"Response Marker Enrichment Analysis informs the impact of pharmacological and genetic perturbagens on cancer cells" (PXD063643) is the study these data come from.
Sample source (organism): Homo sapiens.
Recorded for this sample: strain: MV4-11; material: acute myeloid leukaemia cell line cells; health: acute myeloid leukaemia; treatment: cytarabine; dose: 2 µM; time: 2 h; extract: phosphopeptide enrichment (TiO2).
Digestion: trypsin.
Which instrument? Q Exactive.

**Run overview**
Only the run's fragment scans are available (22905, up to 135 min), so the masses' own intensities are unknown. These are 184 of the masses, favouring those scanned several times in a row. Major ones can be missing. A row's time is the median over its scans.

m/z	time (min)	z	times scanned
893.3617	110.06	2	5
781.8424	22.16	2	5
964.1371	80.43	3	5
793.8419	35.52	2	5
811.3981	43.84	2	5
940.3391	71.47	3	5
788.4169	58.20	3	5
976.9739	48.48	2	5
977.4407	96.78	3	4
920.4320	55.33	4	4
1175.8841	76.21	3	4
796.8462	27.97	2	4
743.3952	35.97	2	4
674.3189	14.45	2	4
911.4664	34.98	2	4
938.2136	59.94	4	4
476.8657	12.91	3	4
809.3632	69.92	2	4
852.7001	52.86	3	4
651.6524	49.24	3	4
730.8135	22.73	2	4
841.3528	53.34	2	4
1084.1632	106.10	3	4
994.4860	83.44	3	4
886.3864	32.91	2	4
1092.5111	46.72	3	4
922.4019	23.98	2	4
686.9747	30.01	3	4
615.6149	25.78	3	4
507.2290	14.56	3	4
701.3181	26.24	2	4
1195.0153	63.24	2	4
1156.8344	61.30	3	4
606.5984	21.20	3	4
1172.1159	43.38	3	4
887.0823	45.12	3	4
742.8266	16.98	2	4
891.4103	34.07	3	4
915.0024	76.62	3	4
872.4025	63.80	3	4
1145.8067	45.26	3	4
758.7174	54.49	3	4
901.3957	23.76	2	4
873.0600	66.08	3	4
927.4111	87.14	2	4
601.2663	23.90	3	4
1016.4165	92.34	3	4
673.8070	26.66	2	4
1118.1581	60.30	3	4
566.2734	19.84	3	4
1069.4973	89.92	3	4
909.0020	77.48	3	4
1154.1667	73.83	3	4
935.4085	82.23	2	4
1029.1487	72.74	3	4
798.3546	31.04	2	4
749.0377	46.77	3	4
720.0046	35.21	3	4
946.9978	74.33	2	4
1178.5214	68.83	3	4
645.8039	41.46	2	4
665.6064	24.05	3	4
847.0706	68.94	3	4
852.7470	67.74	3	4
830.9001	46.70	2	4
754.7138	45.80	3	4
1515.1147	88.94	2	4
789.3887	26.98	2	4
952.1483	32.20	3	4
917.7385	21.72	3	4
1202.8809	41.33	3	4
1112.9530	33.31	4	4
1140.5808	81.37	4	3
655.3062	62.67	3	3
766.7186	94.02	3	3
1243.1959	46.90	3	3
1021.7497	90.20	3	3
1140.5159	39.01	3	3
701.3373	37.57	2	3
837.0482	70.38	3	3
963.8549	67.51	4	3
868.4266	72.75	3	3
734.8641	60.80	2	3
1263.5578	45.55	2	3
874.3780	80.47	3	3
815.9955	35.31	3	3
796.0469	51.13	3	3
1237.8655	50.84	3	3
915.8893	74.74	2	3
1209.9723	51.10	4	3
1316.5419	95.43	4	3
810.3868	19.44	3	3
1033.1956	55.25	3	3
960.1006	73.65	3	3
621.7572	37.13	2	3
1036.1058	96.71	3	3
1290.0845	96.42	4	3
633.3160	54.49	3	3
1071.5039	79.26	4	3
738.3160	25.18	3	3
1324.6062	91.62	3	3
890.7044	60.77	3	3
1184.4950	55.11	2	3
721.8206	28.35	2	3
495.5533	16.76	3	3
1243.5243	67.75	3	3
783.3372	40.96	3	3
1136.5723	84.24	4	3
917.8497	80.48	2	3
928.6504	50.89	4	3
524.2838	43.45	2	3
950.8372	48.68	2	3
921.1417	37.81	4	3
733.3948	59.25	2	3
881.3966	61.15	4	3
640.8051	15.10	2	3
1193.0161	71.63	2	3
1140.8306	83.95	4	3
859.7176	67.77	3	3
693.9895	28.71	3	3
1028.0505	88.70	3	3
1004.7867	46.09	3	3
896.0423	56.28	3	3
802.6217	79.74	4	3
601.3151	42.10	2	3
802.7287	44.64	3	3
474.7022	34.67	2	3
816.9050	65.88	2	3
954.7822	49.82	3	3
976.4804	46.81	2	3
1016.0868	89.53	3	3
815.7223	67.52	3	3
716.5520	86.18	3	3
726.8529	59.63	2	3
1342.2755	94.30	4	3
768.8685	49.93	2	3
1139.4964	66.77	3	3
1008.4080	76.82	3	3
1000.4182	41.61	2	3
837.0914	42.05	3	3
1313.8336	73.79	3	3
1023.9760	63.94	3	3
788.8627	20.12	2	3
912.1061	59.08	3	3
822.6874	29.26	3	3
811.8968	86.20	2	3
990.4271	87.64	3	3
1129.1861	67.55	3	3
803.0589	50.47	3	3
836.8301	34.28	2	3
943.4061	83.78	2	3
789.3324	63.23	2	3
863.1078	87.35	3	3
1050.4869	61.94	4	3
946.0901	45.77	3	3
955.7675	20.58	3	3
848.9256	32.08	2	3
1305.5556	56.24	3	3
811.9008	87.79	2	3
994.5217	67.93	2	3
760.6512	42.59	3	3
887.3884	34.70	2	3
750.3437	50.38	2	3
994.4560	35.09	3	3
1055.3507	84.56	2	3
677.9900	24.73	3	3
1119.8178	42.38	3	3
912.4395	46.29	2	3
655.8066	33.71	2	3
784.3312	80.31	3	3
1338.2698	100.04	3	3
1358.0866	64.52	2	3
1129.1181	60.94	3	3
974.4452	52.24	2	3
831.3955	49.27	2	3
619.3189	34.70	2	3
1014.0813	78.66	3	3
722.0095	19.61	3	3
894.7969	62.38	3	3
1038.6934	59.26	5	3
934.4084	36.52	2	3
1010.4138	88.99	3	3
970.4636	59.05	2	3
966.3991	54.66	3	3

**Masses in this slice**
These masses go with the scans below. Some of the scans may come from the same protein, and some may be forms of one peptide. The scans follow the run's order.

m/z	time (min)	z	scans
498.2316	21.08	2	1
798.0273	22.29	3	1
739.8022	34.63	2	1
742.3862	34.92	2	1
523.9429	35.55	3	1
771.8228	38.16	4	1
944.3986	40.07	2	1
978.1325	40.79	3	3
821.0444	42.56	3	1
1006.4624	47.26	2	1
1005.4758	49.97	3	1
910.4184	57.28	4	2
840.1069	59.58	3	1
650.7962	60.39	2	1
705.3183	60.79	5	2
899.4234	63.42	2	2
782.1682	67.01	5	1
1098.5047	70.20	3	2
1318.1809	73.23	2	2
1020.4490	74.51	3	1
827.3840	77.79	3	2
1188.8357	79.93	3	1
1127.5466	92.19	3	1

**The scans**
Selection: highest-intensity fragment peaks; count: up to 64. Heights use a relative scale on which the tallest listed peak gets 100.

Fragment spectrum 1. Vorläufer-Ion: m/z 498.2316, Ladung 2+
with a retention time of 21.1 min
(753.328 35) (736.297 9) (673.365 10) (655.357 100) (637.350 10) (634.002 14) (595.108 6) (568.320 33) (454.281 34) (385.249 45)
Candidates:
  ELSNS[+79.9663]PLR: 0.95
Fragment ions:
ion	m/z
y3	385.249
y6	753.328
y4-H3PO4	454.281
y5-H3PO4	568.320
y6-H3PO4	655.357
y6-NH3	736.297

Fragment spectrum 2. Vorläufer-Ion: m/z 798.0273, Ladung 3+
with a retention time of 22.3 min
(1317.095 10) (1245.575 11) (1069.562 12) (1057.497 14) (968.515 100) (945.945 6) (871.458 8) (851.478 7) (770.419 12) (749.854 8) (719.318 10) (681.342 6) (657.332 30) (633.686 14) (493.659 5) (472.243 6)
Candidates:
  SSPVNNHHS[+79.9663]PGQTPTLGQPEAR selected as M+1: 0.35
  SS[+79.9663]PVNNHHSPGQTPTLGQPEAR selected as M+1: 0.25
  S[+79.9663]SPVNNHHSPGQTPTLGQPEAR selected as M+1: 0.10
  SSPVNN[+0.9840]HHSPGQT[+79.9663]PTLGQPEAR: 0.05
Fragment ions under the best match:
ion	m/z
y4	472.243
y6	657.332
y7	770.419
y8	871.458
y9	968.515
y10	1069.562
b7-NH3	719.318

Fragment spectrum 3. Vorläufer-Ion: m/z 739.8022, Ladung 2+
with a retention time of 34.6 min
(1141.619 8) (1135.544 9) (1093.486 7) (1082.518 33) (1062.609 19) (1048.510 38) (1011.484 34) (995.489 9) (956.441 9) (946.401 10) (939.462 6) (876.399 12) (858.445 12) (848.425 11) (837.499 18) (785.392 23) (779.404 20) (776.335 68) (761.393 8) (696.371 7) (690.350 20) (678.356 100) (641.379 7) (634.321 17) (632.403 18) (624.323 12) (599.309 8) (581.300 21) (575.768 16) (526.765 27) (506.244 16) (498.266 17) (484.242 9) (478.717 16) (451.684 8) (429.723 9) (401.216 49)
Candidates:
  VTSFS[+79.9663]TPPT[+79.9663]PER: 0.50
  VTS[+79.9663]FSTPPT[+79.9663]PER: 0.25
  VT[+79.9663]SFSTPPT[+79.9663]PER: 0.15
Fragment ions under the best match:
ion	m/z
y3	401.216
y6	776.335
y4-H3PO4	484.242
y5-H3PO4	581.300
y6-H3PO4	678.356
y7-H3PO4	779.404
y8-H3PO4	946.401
y9-H3PO4	1093.486

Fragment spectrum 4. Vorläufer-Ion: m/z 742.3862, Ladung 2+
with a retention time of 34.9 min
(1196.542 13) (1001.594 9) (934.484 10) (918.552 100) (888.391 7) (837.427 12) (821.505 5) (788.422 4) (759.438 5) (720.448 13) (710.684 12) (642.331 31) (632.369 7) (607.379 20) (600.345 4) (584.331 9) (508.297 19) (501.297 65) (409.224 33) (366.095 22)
Candidates:
  TVPST[+79.9663]PTLVVPHR: 0.95
Fragment ions:
ion	m/z
y3	409.224
y4	508.297
y5	607.379
y6	720.448
y7	821.505
y8	918.552
y11²⁺	642.331
y9-H3PO4	1001.594
y9-H3PO4²⁺	501.297

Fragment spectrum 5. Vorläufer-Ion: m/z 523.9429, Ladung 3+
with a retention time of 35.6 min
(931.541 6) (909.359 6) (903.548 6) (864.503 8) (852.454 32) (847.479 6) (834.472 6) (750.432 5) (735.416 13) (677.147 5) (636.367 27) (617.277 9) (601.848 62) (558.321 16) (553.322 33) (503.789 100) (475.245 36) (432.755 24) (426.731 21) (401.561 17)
Candidates:
  SLS[+79.9663]PVAAPPLREPR: 0.85
  S[+79.9663]LSPVAAPPLREPR: 0.05
Fragment ions under the best match:
ion	m/z
y7	864.503
y7²⁺	432.755
y9²⁺	503.789
y10²⁺	553.322
y11²⁺	601.848
y7-NH3	847.479
y12-H3PO4²⁺	636.367

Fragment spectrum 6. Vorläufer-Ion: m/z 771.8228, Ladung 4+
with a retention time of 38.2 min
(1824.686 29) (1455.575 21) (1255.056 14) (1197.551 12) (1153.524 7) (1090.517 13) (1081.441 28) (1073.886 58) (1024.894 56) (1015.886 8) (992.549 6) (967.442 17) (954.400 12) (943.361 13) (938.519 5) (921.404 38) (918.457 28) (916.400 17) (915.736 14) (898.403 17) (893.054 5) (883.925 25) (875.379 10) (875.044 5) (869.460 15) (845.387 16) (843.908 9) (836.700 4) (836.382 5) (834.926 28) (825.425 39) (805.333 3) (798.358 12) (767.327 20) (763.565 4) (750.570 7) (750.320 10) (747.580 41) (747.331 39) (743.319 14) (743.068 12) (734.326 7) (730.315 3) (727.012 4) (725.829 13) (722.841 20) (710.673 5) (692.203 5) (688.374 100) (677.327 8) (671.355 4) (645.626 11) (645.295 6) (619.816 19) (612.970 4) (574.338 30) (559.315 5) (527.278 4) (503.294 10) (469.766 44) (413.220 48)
Candidates:
  S[+79.9663]HSANDSEEFFREDDGGADLHNATNLR: 0.85
  SHS[+79.9663]ANDSEEFFREDDGGADLHNATNLR: 0.15
Fragment ions under the best match:
ion	m/z
y4	503.294
y5	574.338
y6	688.374
y7	825.425
y7²⁺	413.220
y8	938.519
y8²⁺	469.766
y9²⁺	527.278
y12²⁺	619.816
y13²⁺	677.327
y20²⁺	1153.524
y21³⁺	798.358
y22³⁺	836.700
y24³⁺	898.403
b6	692.203
b19²⁺	1073.886
b26²⁺	1455.575
y6-NH3	671.355
y14-H2O²⁺	725.829
b19-H3PO4²⁺	1024.894
b20-H3PO4²⁺	1081.441
p-H3PO4⁴⁺	747.331
p-H2O⁴⁺	767.327
p-H3PO4⁴⁺ 13C	747.580

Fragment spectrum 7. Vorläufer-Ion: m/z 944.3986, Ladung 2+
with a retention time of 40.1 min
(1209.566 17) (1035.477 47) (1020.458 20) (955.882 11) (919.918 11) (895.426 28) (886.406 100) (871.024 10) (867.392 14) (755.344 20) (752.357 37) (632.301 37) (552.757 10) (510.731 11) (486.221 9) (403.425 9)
Candidates:
  HSGGFLSS[+79.9663]PADFSQENK: 0.70
  HS[+79.9663]GGFLSSPADFSQENK: 0.10
  HSGGFLS[+79.9663]SPADFSQENK: 0.10
Fragment ions under the best match:
ion	m/z
y6	752.357
y7	867.392
y9	1035.477
y10-H3PO4²⁺	552.757
b8-H3PO4	755.344
p-H3PO4²⁺	895.426

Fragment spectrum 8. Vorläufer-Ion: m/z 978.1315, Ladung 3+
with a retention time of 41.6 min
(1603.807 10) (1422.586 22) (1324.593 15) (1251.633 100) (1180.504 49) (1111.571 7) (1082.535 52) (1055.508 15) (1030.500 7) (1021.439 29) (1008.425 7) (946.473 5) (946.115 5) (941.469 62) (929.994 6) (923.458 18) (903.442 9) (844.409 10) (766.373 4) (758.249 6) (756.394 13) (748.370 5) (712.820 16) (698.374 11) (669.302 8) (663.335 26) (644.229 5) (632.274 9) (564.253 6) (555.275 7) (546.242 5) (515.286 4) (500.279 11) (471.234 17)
Candidates:
  HGGSPQPLATT[+79.9663]PLSQEPVNPPSEASPTR: 0.60
  HGGS[+79.9663]PQPLATTPLSQEPVNPPSEASPTR: 0.20
  HGGSPQPLATTPLS[+79.9663]QEPVNPPSEASPTR: 0.05
Fragment ions under the best match:
ion	m/z
y8	844.409
y9	941.469
y9²⁺	471.234
y10	1055.508
y12	1251.633
y17²⁺	903.442
b6	564.253
b10	946.473
b14²⁺	712.820
y9-H2O	923.458
b6-H2O	546.242
int PLSQE	555.275

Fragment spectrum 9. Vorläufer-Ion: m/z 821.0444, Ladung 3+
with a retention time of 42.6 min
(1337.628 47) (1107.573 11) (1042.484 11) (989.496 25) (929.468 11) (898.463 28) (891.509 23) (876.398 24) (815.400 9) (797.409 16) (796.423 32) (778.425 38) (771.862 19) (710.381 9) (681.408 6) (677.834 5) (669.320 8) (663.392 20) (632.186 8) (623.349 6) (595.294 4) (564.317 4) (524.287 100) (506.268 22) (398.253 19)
Candidates:
  IRQPS[+79.9663]VDLTDDDQTSSVPHSAI: 0.99
Fragment ions:
ion	m/z
y5	524.287
y6	623.349
y7	710.381
y8	797.409
y9	898.463
b3	398.253
b7	876.398
b8	989.496
y5-H2O	506.268
b5-H3PO4	564.317
b6-H3PO4	663.392
b7-H3PO4	778.425
b8-H3PO4	891.509
b10-H3PO4	1107.573
b12-H3PO4	1337.628
b12-H3PO4²⁺	669.320

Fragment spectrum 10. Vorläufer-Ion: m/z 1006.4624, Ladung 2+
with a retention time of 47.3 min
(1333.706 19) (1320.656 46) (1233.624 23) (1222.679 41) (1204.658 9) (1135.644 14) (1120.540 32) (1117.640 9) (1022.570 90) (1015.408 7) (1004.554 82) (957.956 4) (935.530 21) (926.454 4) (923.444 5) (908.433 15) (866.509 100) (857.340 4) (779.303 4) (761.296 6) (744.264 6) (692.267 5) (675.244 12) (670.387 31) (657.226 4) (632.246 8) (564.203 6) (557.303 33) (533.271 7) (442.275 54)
Candidates:
  AGM[+15.9949]SSNQSISS[+79.9663]PVLDAVPR: 0.95
Fragment ions:
ion	m/z
y4	442.275
y5	557.303
y6	670.387
y8	866.509
y10	1120.540
y11	1233.624
y12	1320.656
b6	564.203
b7	692.267
b8	779.303
y9-H3PO4	935.530
y10-H3PO4	1022.570
y11-H3PO4	1135.644
y12-H3PO4	1222.679
b7-NH3	675.244

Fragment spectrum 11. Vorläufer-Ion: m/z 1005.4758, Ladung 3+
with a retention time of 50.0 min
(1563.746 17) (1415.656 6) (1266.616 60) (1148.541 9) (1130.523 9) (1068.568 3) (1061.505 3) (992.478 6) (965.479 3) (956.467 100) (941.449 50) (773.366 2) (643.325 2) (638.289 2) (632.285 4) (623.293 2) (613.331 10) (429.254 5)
Candidates:
  LRLS[+79.9663]VDEVSSPSTPEAPDIPAC[+57.0215]PSPGQK: 0.75
  LRLSVDEVSS[+79.9663]PSTPEAPDIPAC[+57.0215]PSPGQK: 0.10
Fragment ions under the best match:
ion	m/z
y4	429.254
y6	613.331
y7	773.366
y9	941.449
y12	1266.616
y15	1563.746
y21²⁺	1061.505
b8	992.478
b10-H3PO4	1068.568
b10-H2O	1148.541
b11-H2O²⁺	623.293

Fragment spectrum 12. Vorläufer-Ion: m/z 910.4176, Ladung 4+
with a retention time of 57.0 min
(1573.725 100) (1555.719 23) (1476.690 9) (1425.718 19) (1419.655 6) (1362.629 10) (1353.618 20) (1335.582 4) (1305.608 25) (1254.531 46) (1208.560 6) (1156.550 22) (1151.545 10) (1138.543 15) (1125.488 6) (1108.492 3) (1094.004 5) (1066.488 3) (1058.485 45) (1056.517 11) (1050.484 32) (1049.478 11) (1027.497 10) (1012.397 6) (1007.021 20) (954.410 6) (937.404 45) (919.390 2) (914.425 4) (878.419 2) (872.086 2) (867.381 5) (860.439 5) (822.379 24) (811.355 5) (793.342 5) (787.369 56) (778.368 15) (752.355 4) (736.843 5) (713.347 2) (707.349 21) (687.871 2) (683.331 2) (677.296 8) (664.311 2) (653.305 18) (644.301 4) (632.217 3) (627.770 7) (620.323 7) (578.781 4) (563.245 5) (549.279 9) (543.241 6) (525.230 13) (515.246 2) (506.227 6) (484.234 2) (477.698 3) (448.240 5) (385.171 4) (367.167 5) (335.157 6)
Candidates:
  LAS[+79.9663]PSGSTSSGLEVVAPEGTSAPGGGPGTLDDSATIC[+57.0215]R: 0.40
  LASPSGS[+79.9663]TSSGLEVVAPEGTSAPGGGPGTLDDSATIC[+57.0215]R: 0.15
  LASPS[+79.9663]GSTSSGLEVVAPEGTSAPGGGPGTLDDSATIC[+57.0215]R: 0.15
  LASPSGSTS[+79.9663]SGLEVVAPEGTSAPGGGPGTLDDSATIC[+57.0215]R: 0.10
Fragment ions under the best match:
ion	m/z
y3	448.240
y4	549.279
y5	620.323
y6	707.349
y7	822.379
y8	937.404
y9	1050.484
y10	1151.545
y11	1208.560
y12	1305.608
y12²⁺	653.305
y13	1362.629
y14	1419.655
y15	1476.690
y16	1573.725
y16²⁺	787.369
y22²⁺	1058.485
y23²⁺	1094.004
b11	1012.397
b12	1125.488
b13	1254.531
b14	1353.618
y8-H2O	919.390
y12-H2O²⁺	644.301
y16-H2O	1555.719
y16-H2O²⁺	778.368
y22-H2O²⁺	1049.478
b8-H3PO4	683.331
b11-H3PO4	914.425
b12-H3PO4	1027.497
b13-H3PO4	1156.550
b14-H2O	1335.582
b16-H3PO4	1425.718
int PEGT	385.171
int PEGTSA	543.241

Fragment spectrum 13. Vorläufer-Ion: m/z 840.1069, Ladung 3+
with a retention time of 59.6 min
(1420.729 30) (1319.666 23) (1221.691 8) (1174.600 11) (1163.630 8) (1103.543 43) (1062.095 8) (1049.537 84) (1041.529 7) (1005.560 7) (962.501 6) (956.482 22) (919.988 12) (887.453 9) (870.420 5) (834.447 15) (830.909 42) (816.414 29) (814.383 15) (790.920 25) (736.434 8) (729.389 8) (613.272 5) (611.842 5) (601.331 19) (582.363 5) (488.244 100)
Candidates:
  GGALLAVKPLGPTAAFS[+79.9663]ASQIPSER: 0.90
Fragment ions:
ion	m/z
y4	488.244
y5	601.331
y6	729.389
y7	816.414
y8	887.453
b7	582.363
y8-NH3	870.420
y9-H3PO4	956.482
y10-H3PO4	1103.543
y11-H3PO4	1174.600
y18-H3PO4²⁺	919.988
p-NH3³⁺	834.447

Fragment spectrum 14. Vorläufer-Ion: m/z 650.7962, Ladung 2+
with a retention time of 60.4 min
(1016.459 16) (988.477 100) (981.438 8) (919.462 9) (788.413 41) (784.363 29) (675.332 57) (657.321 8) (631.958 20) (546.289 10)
Candidates:
  TLS[+79.9663]MIEEEIR: 0.95
Fragment ions:
ion	m/z
y4	546.289
y5	675.332
y6	788.413
y7	919.462
y8-H3PO4	988.477
b6-H3PO4	657.321

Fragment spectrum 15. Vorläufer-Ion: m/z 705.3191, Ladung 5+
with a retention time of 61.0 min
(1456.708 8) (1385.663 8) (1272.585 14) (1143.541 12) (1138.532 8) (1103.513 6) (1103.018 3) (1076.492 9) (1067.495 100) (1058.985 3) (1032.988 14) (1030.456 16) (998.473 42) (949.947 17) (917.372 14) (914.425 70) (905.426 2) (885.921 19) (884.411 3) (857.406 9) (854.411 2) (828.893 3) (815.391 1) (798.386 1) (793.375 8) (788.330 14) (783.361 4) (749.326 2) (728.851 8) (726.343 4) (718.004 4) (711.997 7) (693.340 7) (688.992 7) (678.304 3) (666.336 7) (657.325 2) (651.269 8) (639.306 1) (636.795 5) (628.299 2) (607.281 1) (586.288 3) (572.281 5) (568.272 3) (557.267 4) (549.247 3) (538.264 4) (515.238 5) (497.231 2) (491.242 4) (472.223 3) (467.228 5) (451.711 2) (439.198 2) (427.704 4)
Candidates:
  STAPSAAASASASAAASS[+79.9663]PAGGGAEALELLEHC[+57.0215]GVC[+57.0215]R: 0.80
  STAPSAAASASAS[+79.9663]AAASSPAGGGAEALELLEHC[+57.0215]GVC[+57.0215]R: 0.05
  STAPSAAASAS[+79.9663]ASAAASSPAGGGAEALELLEHC[+57.0215]GVC[+57.0215]R: 0.05
Fragment ions under the best match:
ion	m/z
y4	491.242
y5	651.269
y6	788.330
y7	917.372
y8	1030.456
y9	1143.541
y9²⁺	572.281
y10	1272.585
y10²⁺	636.795
y11	1385.663
y11²⁺	693.340
y12	1456.708
y12²⁺	728.851
y13²⁺	793.375
y14²⁺	828.893
y15²⁺	857.406
y16²⁺	885.921
y17²⁺	914.425
y18²⁺	949.947
y19²⁺	998.473
b6	515.238
b7	586.288
b8	657.325
b10	815.391
y17-H2O²⁺	905.426
y20-H3PO4²⁺	1032.988
y21-H3PO4²⁺	1076.492
b6-H2O	497.231
b7-H2O	568.272
b8-H2O	639.306
b9-H2O	726.343
b11-H2O	884.411

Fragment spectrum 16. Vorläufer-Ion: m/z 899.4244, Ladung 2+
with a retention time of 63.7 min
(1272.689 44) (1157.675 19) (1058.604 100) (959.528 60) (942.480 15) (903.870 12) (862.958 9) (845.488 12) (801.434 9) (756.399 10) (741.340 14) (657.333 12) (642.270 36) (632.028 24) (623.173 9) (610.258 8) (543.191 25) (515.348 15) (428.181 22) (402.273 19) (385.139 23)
Candidates:
  S[+79.9663]ATDADVVNSGWLVVGK: 0.55
  SAT[+79.9663]DADVVNSGWLVVGK: 0.30
Fragment ions under the best match:
ion	m/z
y4	402.273
y5	515.348
y8	845.488
y9	959.528
y10	1058.604
y11	1157.675
y12	1272.689
b5-H3PO4	428.181
b6-H2O	623.173
b7-H3PO4	642.270
b8-H3PO4	741.340

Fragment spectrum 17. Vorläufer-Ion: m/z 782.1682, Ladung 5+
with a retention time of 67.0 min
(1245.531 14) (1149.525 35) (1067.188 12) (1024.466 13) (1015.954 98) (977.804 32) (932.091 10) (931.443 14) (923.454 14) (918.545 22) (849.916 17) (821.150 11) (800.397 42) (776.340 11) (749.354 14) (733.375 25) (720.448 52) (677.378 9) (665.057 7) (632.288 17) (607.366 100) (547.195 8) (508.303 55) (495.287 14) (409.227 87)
Candidates:
  GLQLT[+79.9663]PGIGGMQQHFFDDEDRTVPST[+79.9663]PTLVVPHR selected as M+1: 0.25
  GLQLT[+79.9663]PGIGGMQQHFFDDEDRTVPS[+79.9663]TPTLVVPHR selected as M+1: 0.10
  GLQLT[+79.9663]PGIGGMQQHFFDDEDRT[+79.9663]VPSTPTLVVPHR selected as M+1: 0.10
  GLQLTPGIGGMQQHFFDDEDRT[+79.9663]VPST[+79.9663]PTLVVPHR selected as M+1: 0.10
Fragment ions under the best match:
ion	m/z
y3	409.227
y4	508.303
y5	607.366
y6	720.448
y8	918.545
y13-H2O²⁺	733.375
b5-H3PO4	495.287

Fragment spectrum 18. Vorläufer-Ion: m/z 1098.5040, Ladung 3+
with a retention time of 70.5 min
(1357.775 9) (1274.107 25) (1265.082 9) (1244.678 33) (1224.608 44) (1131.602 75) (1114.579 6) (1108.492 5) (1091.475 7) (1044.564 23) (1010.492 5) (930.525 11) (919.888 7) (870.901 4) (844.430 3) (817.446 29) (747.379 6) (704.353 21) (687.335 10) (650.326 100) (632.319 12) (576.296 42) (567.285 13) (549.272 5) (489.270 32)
Candidates:
  HSVTAAT[+79.9663]PPPS[+79.9663]PTSGESGDLLSNLLQSPSSAK: 0.50
  HSVTAAT[+79.9663]PPPSPTSGES[+79.9663]GDLLSNLLQSPSSAK: 0.10
  HSVTAAT[+79.9663]PPPSPTS[+79.9663]GESGDLLSNLLQSPSSAK: 0.05
Fragment ions under the best match:
ion	m/z
y5	489.270
y6	576.296
y7	704.353
y8	817.446
y9	930.525
y10	1044.564
y11	1131.602
y12	1244.678
y13	1357.775
b6	567.285
y7-NH3	687.335
y11-NH3	1114.579
y25-H3PO4²⁺	1224.608
y25-NH3²⁺	1265.082
b6-H2O	549.272
b7-H3PO4	650.326
b8-H3PO4	747.379
b9-H3PO4	844.430
b11-H3PO4	1108.492
b19-H3PO4²⁺	919.888

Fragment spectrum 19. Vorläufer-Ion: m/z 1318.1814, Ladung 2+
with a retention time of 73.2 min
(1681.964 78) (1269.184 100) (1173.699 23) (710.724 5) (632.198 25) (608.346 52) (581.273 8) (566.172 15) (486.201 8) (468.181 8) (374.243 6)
Candidates:
  [-17.0265]-QGS[+79.9663]FTIEKPSPNIPIELIPHINK: 0.45
  [-17.0265]-QGSFT[+79.9663]IEKPSPNIPIELIPHINK: 0.15
Fragment ions under the best match:
ion	m/z
y3	374.243
y5	608.346
y10	1173.699
y15	1681.964
b5-H3PO4	486.201
b5-H2O	566.172
p-H3PO4²⁺	1269.184

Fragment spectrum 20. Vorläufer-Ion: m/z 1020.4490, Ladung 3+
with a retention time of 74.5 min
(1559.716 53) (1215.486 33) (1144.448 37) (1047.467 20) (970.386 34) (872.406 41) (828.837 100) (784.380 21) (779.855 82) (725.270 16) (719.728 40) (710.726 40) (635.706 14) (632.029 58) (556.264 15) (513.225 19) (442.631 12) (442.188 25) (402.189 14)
Candidates:
  QAWMGPIC[+57.0215]QLAFPGTGEASSGSTDAQS[+79.9663]PK: 0.45
  QAWMGPIC[+57.0215]QLAFPGTGEASSGS[+79.9663]TDAQSPK: 0.10
  QAWMGPIC[+57.0215]QLAFPGTGEASSGST[+79.9663]DAQSPK: 0.05
Fragment ions under the best match:
ion	m/z
y9	970.386
y11	1144.448
y12	1215.486
y17²⁺	828.837
b7	784.380
y9-H3PO4	872.406
y17-H3PO4²⁺	779.855
int PGTGEA	513.225

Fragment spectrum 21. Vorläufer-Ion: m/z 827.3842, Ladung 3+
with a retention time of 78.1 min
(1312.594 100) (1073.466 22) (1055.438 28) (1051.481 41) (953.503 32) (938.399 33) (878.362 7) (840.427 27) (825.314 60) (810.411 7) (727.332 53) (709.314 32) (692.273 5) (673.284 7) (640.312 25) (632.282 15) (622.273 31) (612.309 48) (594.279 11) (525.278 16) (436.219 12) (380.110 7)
Candidates:
  EGPLGWSSDGSLGSVLLDSPSS[+79.9663]PR: 0.55
  EGPLGWSSDGSLGSVLLDSPS[+79.9663]SPR: 0.25
  EGPLGWSSDGSLGSVLLDS[+79.9663]PSSPR: 0.05
Fragment ions under the best match:
ion	m/z
y7	825.314
y8	938.399
y9	1051.481
b6	640.312
b7	727.332
b11	1073.466
y5-H3PO4	525.278
y6-H3PO4	612.309
y6-H2O	692.273
y8-H3PO4	840.427
y9-H3PO4	953.503
b5-H2O	436.219
b11-H2O	1055.438
b14-H2O	1312.594

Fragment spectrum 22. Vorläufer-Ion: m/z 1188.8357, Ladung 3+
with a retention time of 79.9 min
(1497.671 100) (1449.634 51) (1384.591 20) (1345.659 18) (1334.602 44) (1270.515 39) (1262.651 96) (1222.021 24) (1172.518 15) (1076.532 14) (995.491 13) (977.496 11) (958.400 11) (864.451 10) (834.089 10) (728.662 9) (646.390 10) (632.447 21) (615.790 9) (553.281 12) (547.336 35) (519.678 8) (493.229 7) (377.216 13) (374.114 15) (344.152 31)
Candidates:
  VDEEPLNLDWGEDHDS[+79.9663]ALDEEEDDAVGLVMK: 0.90
Fragment ions:
ion	m/z
y3	377.216
y5	547.336
y6	646.390
y10	1076.532
y12	1334.602
y13	1449.634
y17²⁺	958.400
y22²⁺	1270.515
y24²⁺	1384.591
y27-H3PO4²⁺	1497.671

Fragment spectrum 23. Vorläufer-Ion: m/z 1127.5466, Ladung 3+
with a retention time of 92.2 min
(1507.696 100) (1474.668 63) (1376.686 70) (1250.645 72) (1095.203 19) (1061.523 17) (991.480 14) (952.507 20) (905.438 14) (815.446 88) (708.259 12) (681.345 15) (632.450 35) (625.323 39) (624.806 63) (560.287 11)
Candidates:
  GPQGPGGGGINVQEILTSIMGS[+79.9663]PNSHPSEELLK: 0.60
Fragment ions:
ion	m/z
y7	815.446
y8	952.507
y11	1250.645
y13	1474.668
b12	991.480
y13-H3PO4	1376.686
y14-H3PO4	1507.696

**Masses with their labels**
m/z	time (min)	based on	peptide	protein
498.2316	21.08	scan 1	ELSNS[+79.9663]PLR	SRRM2
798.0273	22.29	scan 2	SSPVNNHHS[+79.9663]PGQTPTLGQPEAR selected as M+1 (only a guess)	CEP170 (or a close relative), if the peptide is right
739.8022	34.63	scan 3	VTSFS[+79.9663]TPPT[+79.9663]PER (site uncertain)	KIAA0930
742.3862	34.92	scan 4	TVPST[+79.9663]PTLVVPHR	TPR
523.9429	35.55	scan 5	SLS[+79.9663]PVAAPPLREPR (site uncertain)	RBM15B
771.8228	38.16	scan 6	S[+79.9663]HSANDSEEFFREDDGGADLHNATNLR (site uncertain)	KIAA0930
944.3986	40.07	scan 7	HSGGFLSS[+79.9663]PADFSQENK (site uncertain)	KDM3B
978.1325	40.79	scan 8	HGGSPQPLATT[+79.9663]PLSQEPVNPPSEASPTR (site uncertain)	SRRM2
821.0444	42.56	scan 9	IRQPS[+79.9663]VDLTDDDQTSSVPHSAI	CEP170
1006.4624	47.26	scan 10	AGM[+15.9949]SSNQSISS[+79.9663]PVLDAVPR	SRRM2
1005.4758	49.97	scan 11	LRLS[+79.9663]VDEVSSPSTPEAPDIPAC[+57.0215]PSPGQK (uncertain)	CDT1, if the peptide is right
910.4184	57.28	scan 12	LAS[+79.9663]PSGSTSSGLEVVAPEGTSAPGGGPGTLDDSATIC[+57.0215]R (only a guess)	TRIM28, if the peptide is right
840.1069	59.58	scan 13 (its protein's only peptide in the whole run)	GGALLAVKPLGPTAAFS[+79.9663]ASQIPSER	PIP5K1C (rests on one peptide)
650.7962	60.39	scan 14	TLS[+79.9663]MIEEEIR	PALM2AKAP2
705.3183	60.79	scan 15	STAPSAAASASASAAASS[+79.9663]PAGGGAEALELLEHC[+57.0215]GVC[+57.0215]R (site uncertain)	TRIM28
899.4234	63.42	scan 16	S[+79.9663]ATDADVVNSGWLVVGK (site uncertain)	GBF1
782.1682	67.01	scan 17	GLQLT[+79.9663]PGIGGMQQHFFDDEDRTVPST[+79.9663]PTLVVPHR selected as M+1 (only a guess)	TPR, if the peptide is right
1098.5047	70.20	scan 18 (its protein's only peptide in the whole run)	HSVTAAT[+79.9663]PPPS[+79.9663]PTSGESGDLLSNLLQSPSSAK (uncertain)	XPO6, if the peptide is right (rests on one peptide)
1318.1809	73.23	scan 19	[-17.0265]-QGS[+79.9663]FTIEKPSPNIPIELIPHINK (only a guess)	CEP170, if the peptide is right
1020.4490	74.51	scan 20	QAWMGPIC[+57.0215]QLAFPGTGEASSGSTDAQS[+79.9663]PK (only a guess)	DOK3, if the peptide is right
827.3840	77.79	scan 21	EGPLGWSSDGSLGSVLLDSPSS[+79.9663]PR (site uncertain)	LIMD1
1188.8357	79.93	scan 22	VDEEPLNLDWGEDHDS[+79.9663]ALDEEEDDAVGLVMK	DMXL2
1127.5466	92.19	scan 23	GPQGPGGGGINVQEILTSIMGS[+79.9663]PNSHPSEELLK (uncertain)	PPP1R10, if the peptide is right

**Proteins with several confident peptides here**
- Scans 1, 8 and 10: 3 peptides of Serine/arginine repetitive matrix protein 2 (SRRM2, Q9UQ35). These scans cover residues 374-401, 1316-1323 and 1394-1412 of its 2752 residues.
- Scans 3 and 6: 2 peptides of Uncharacterized protein KIAA0930 (KIAA0930, Q6ICG6). These scans cover residues 285-296 and 322-348 of its 404 residues.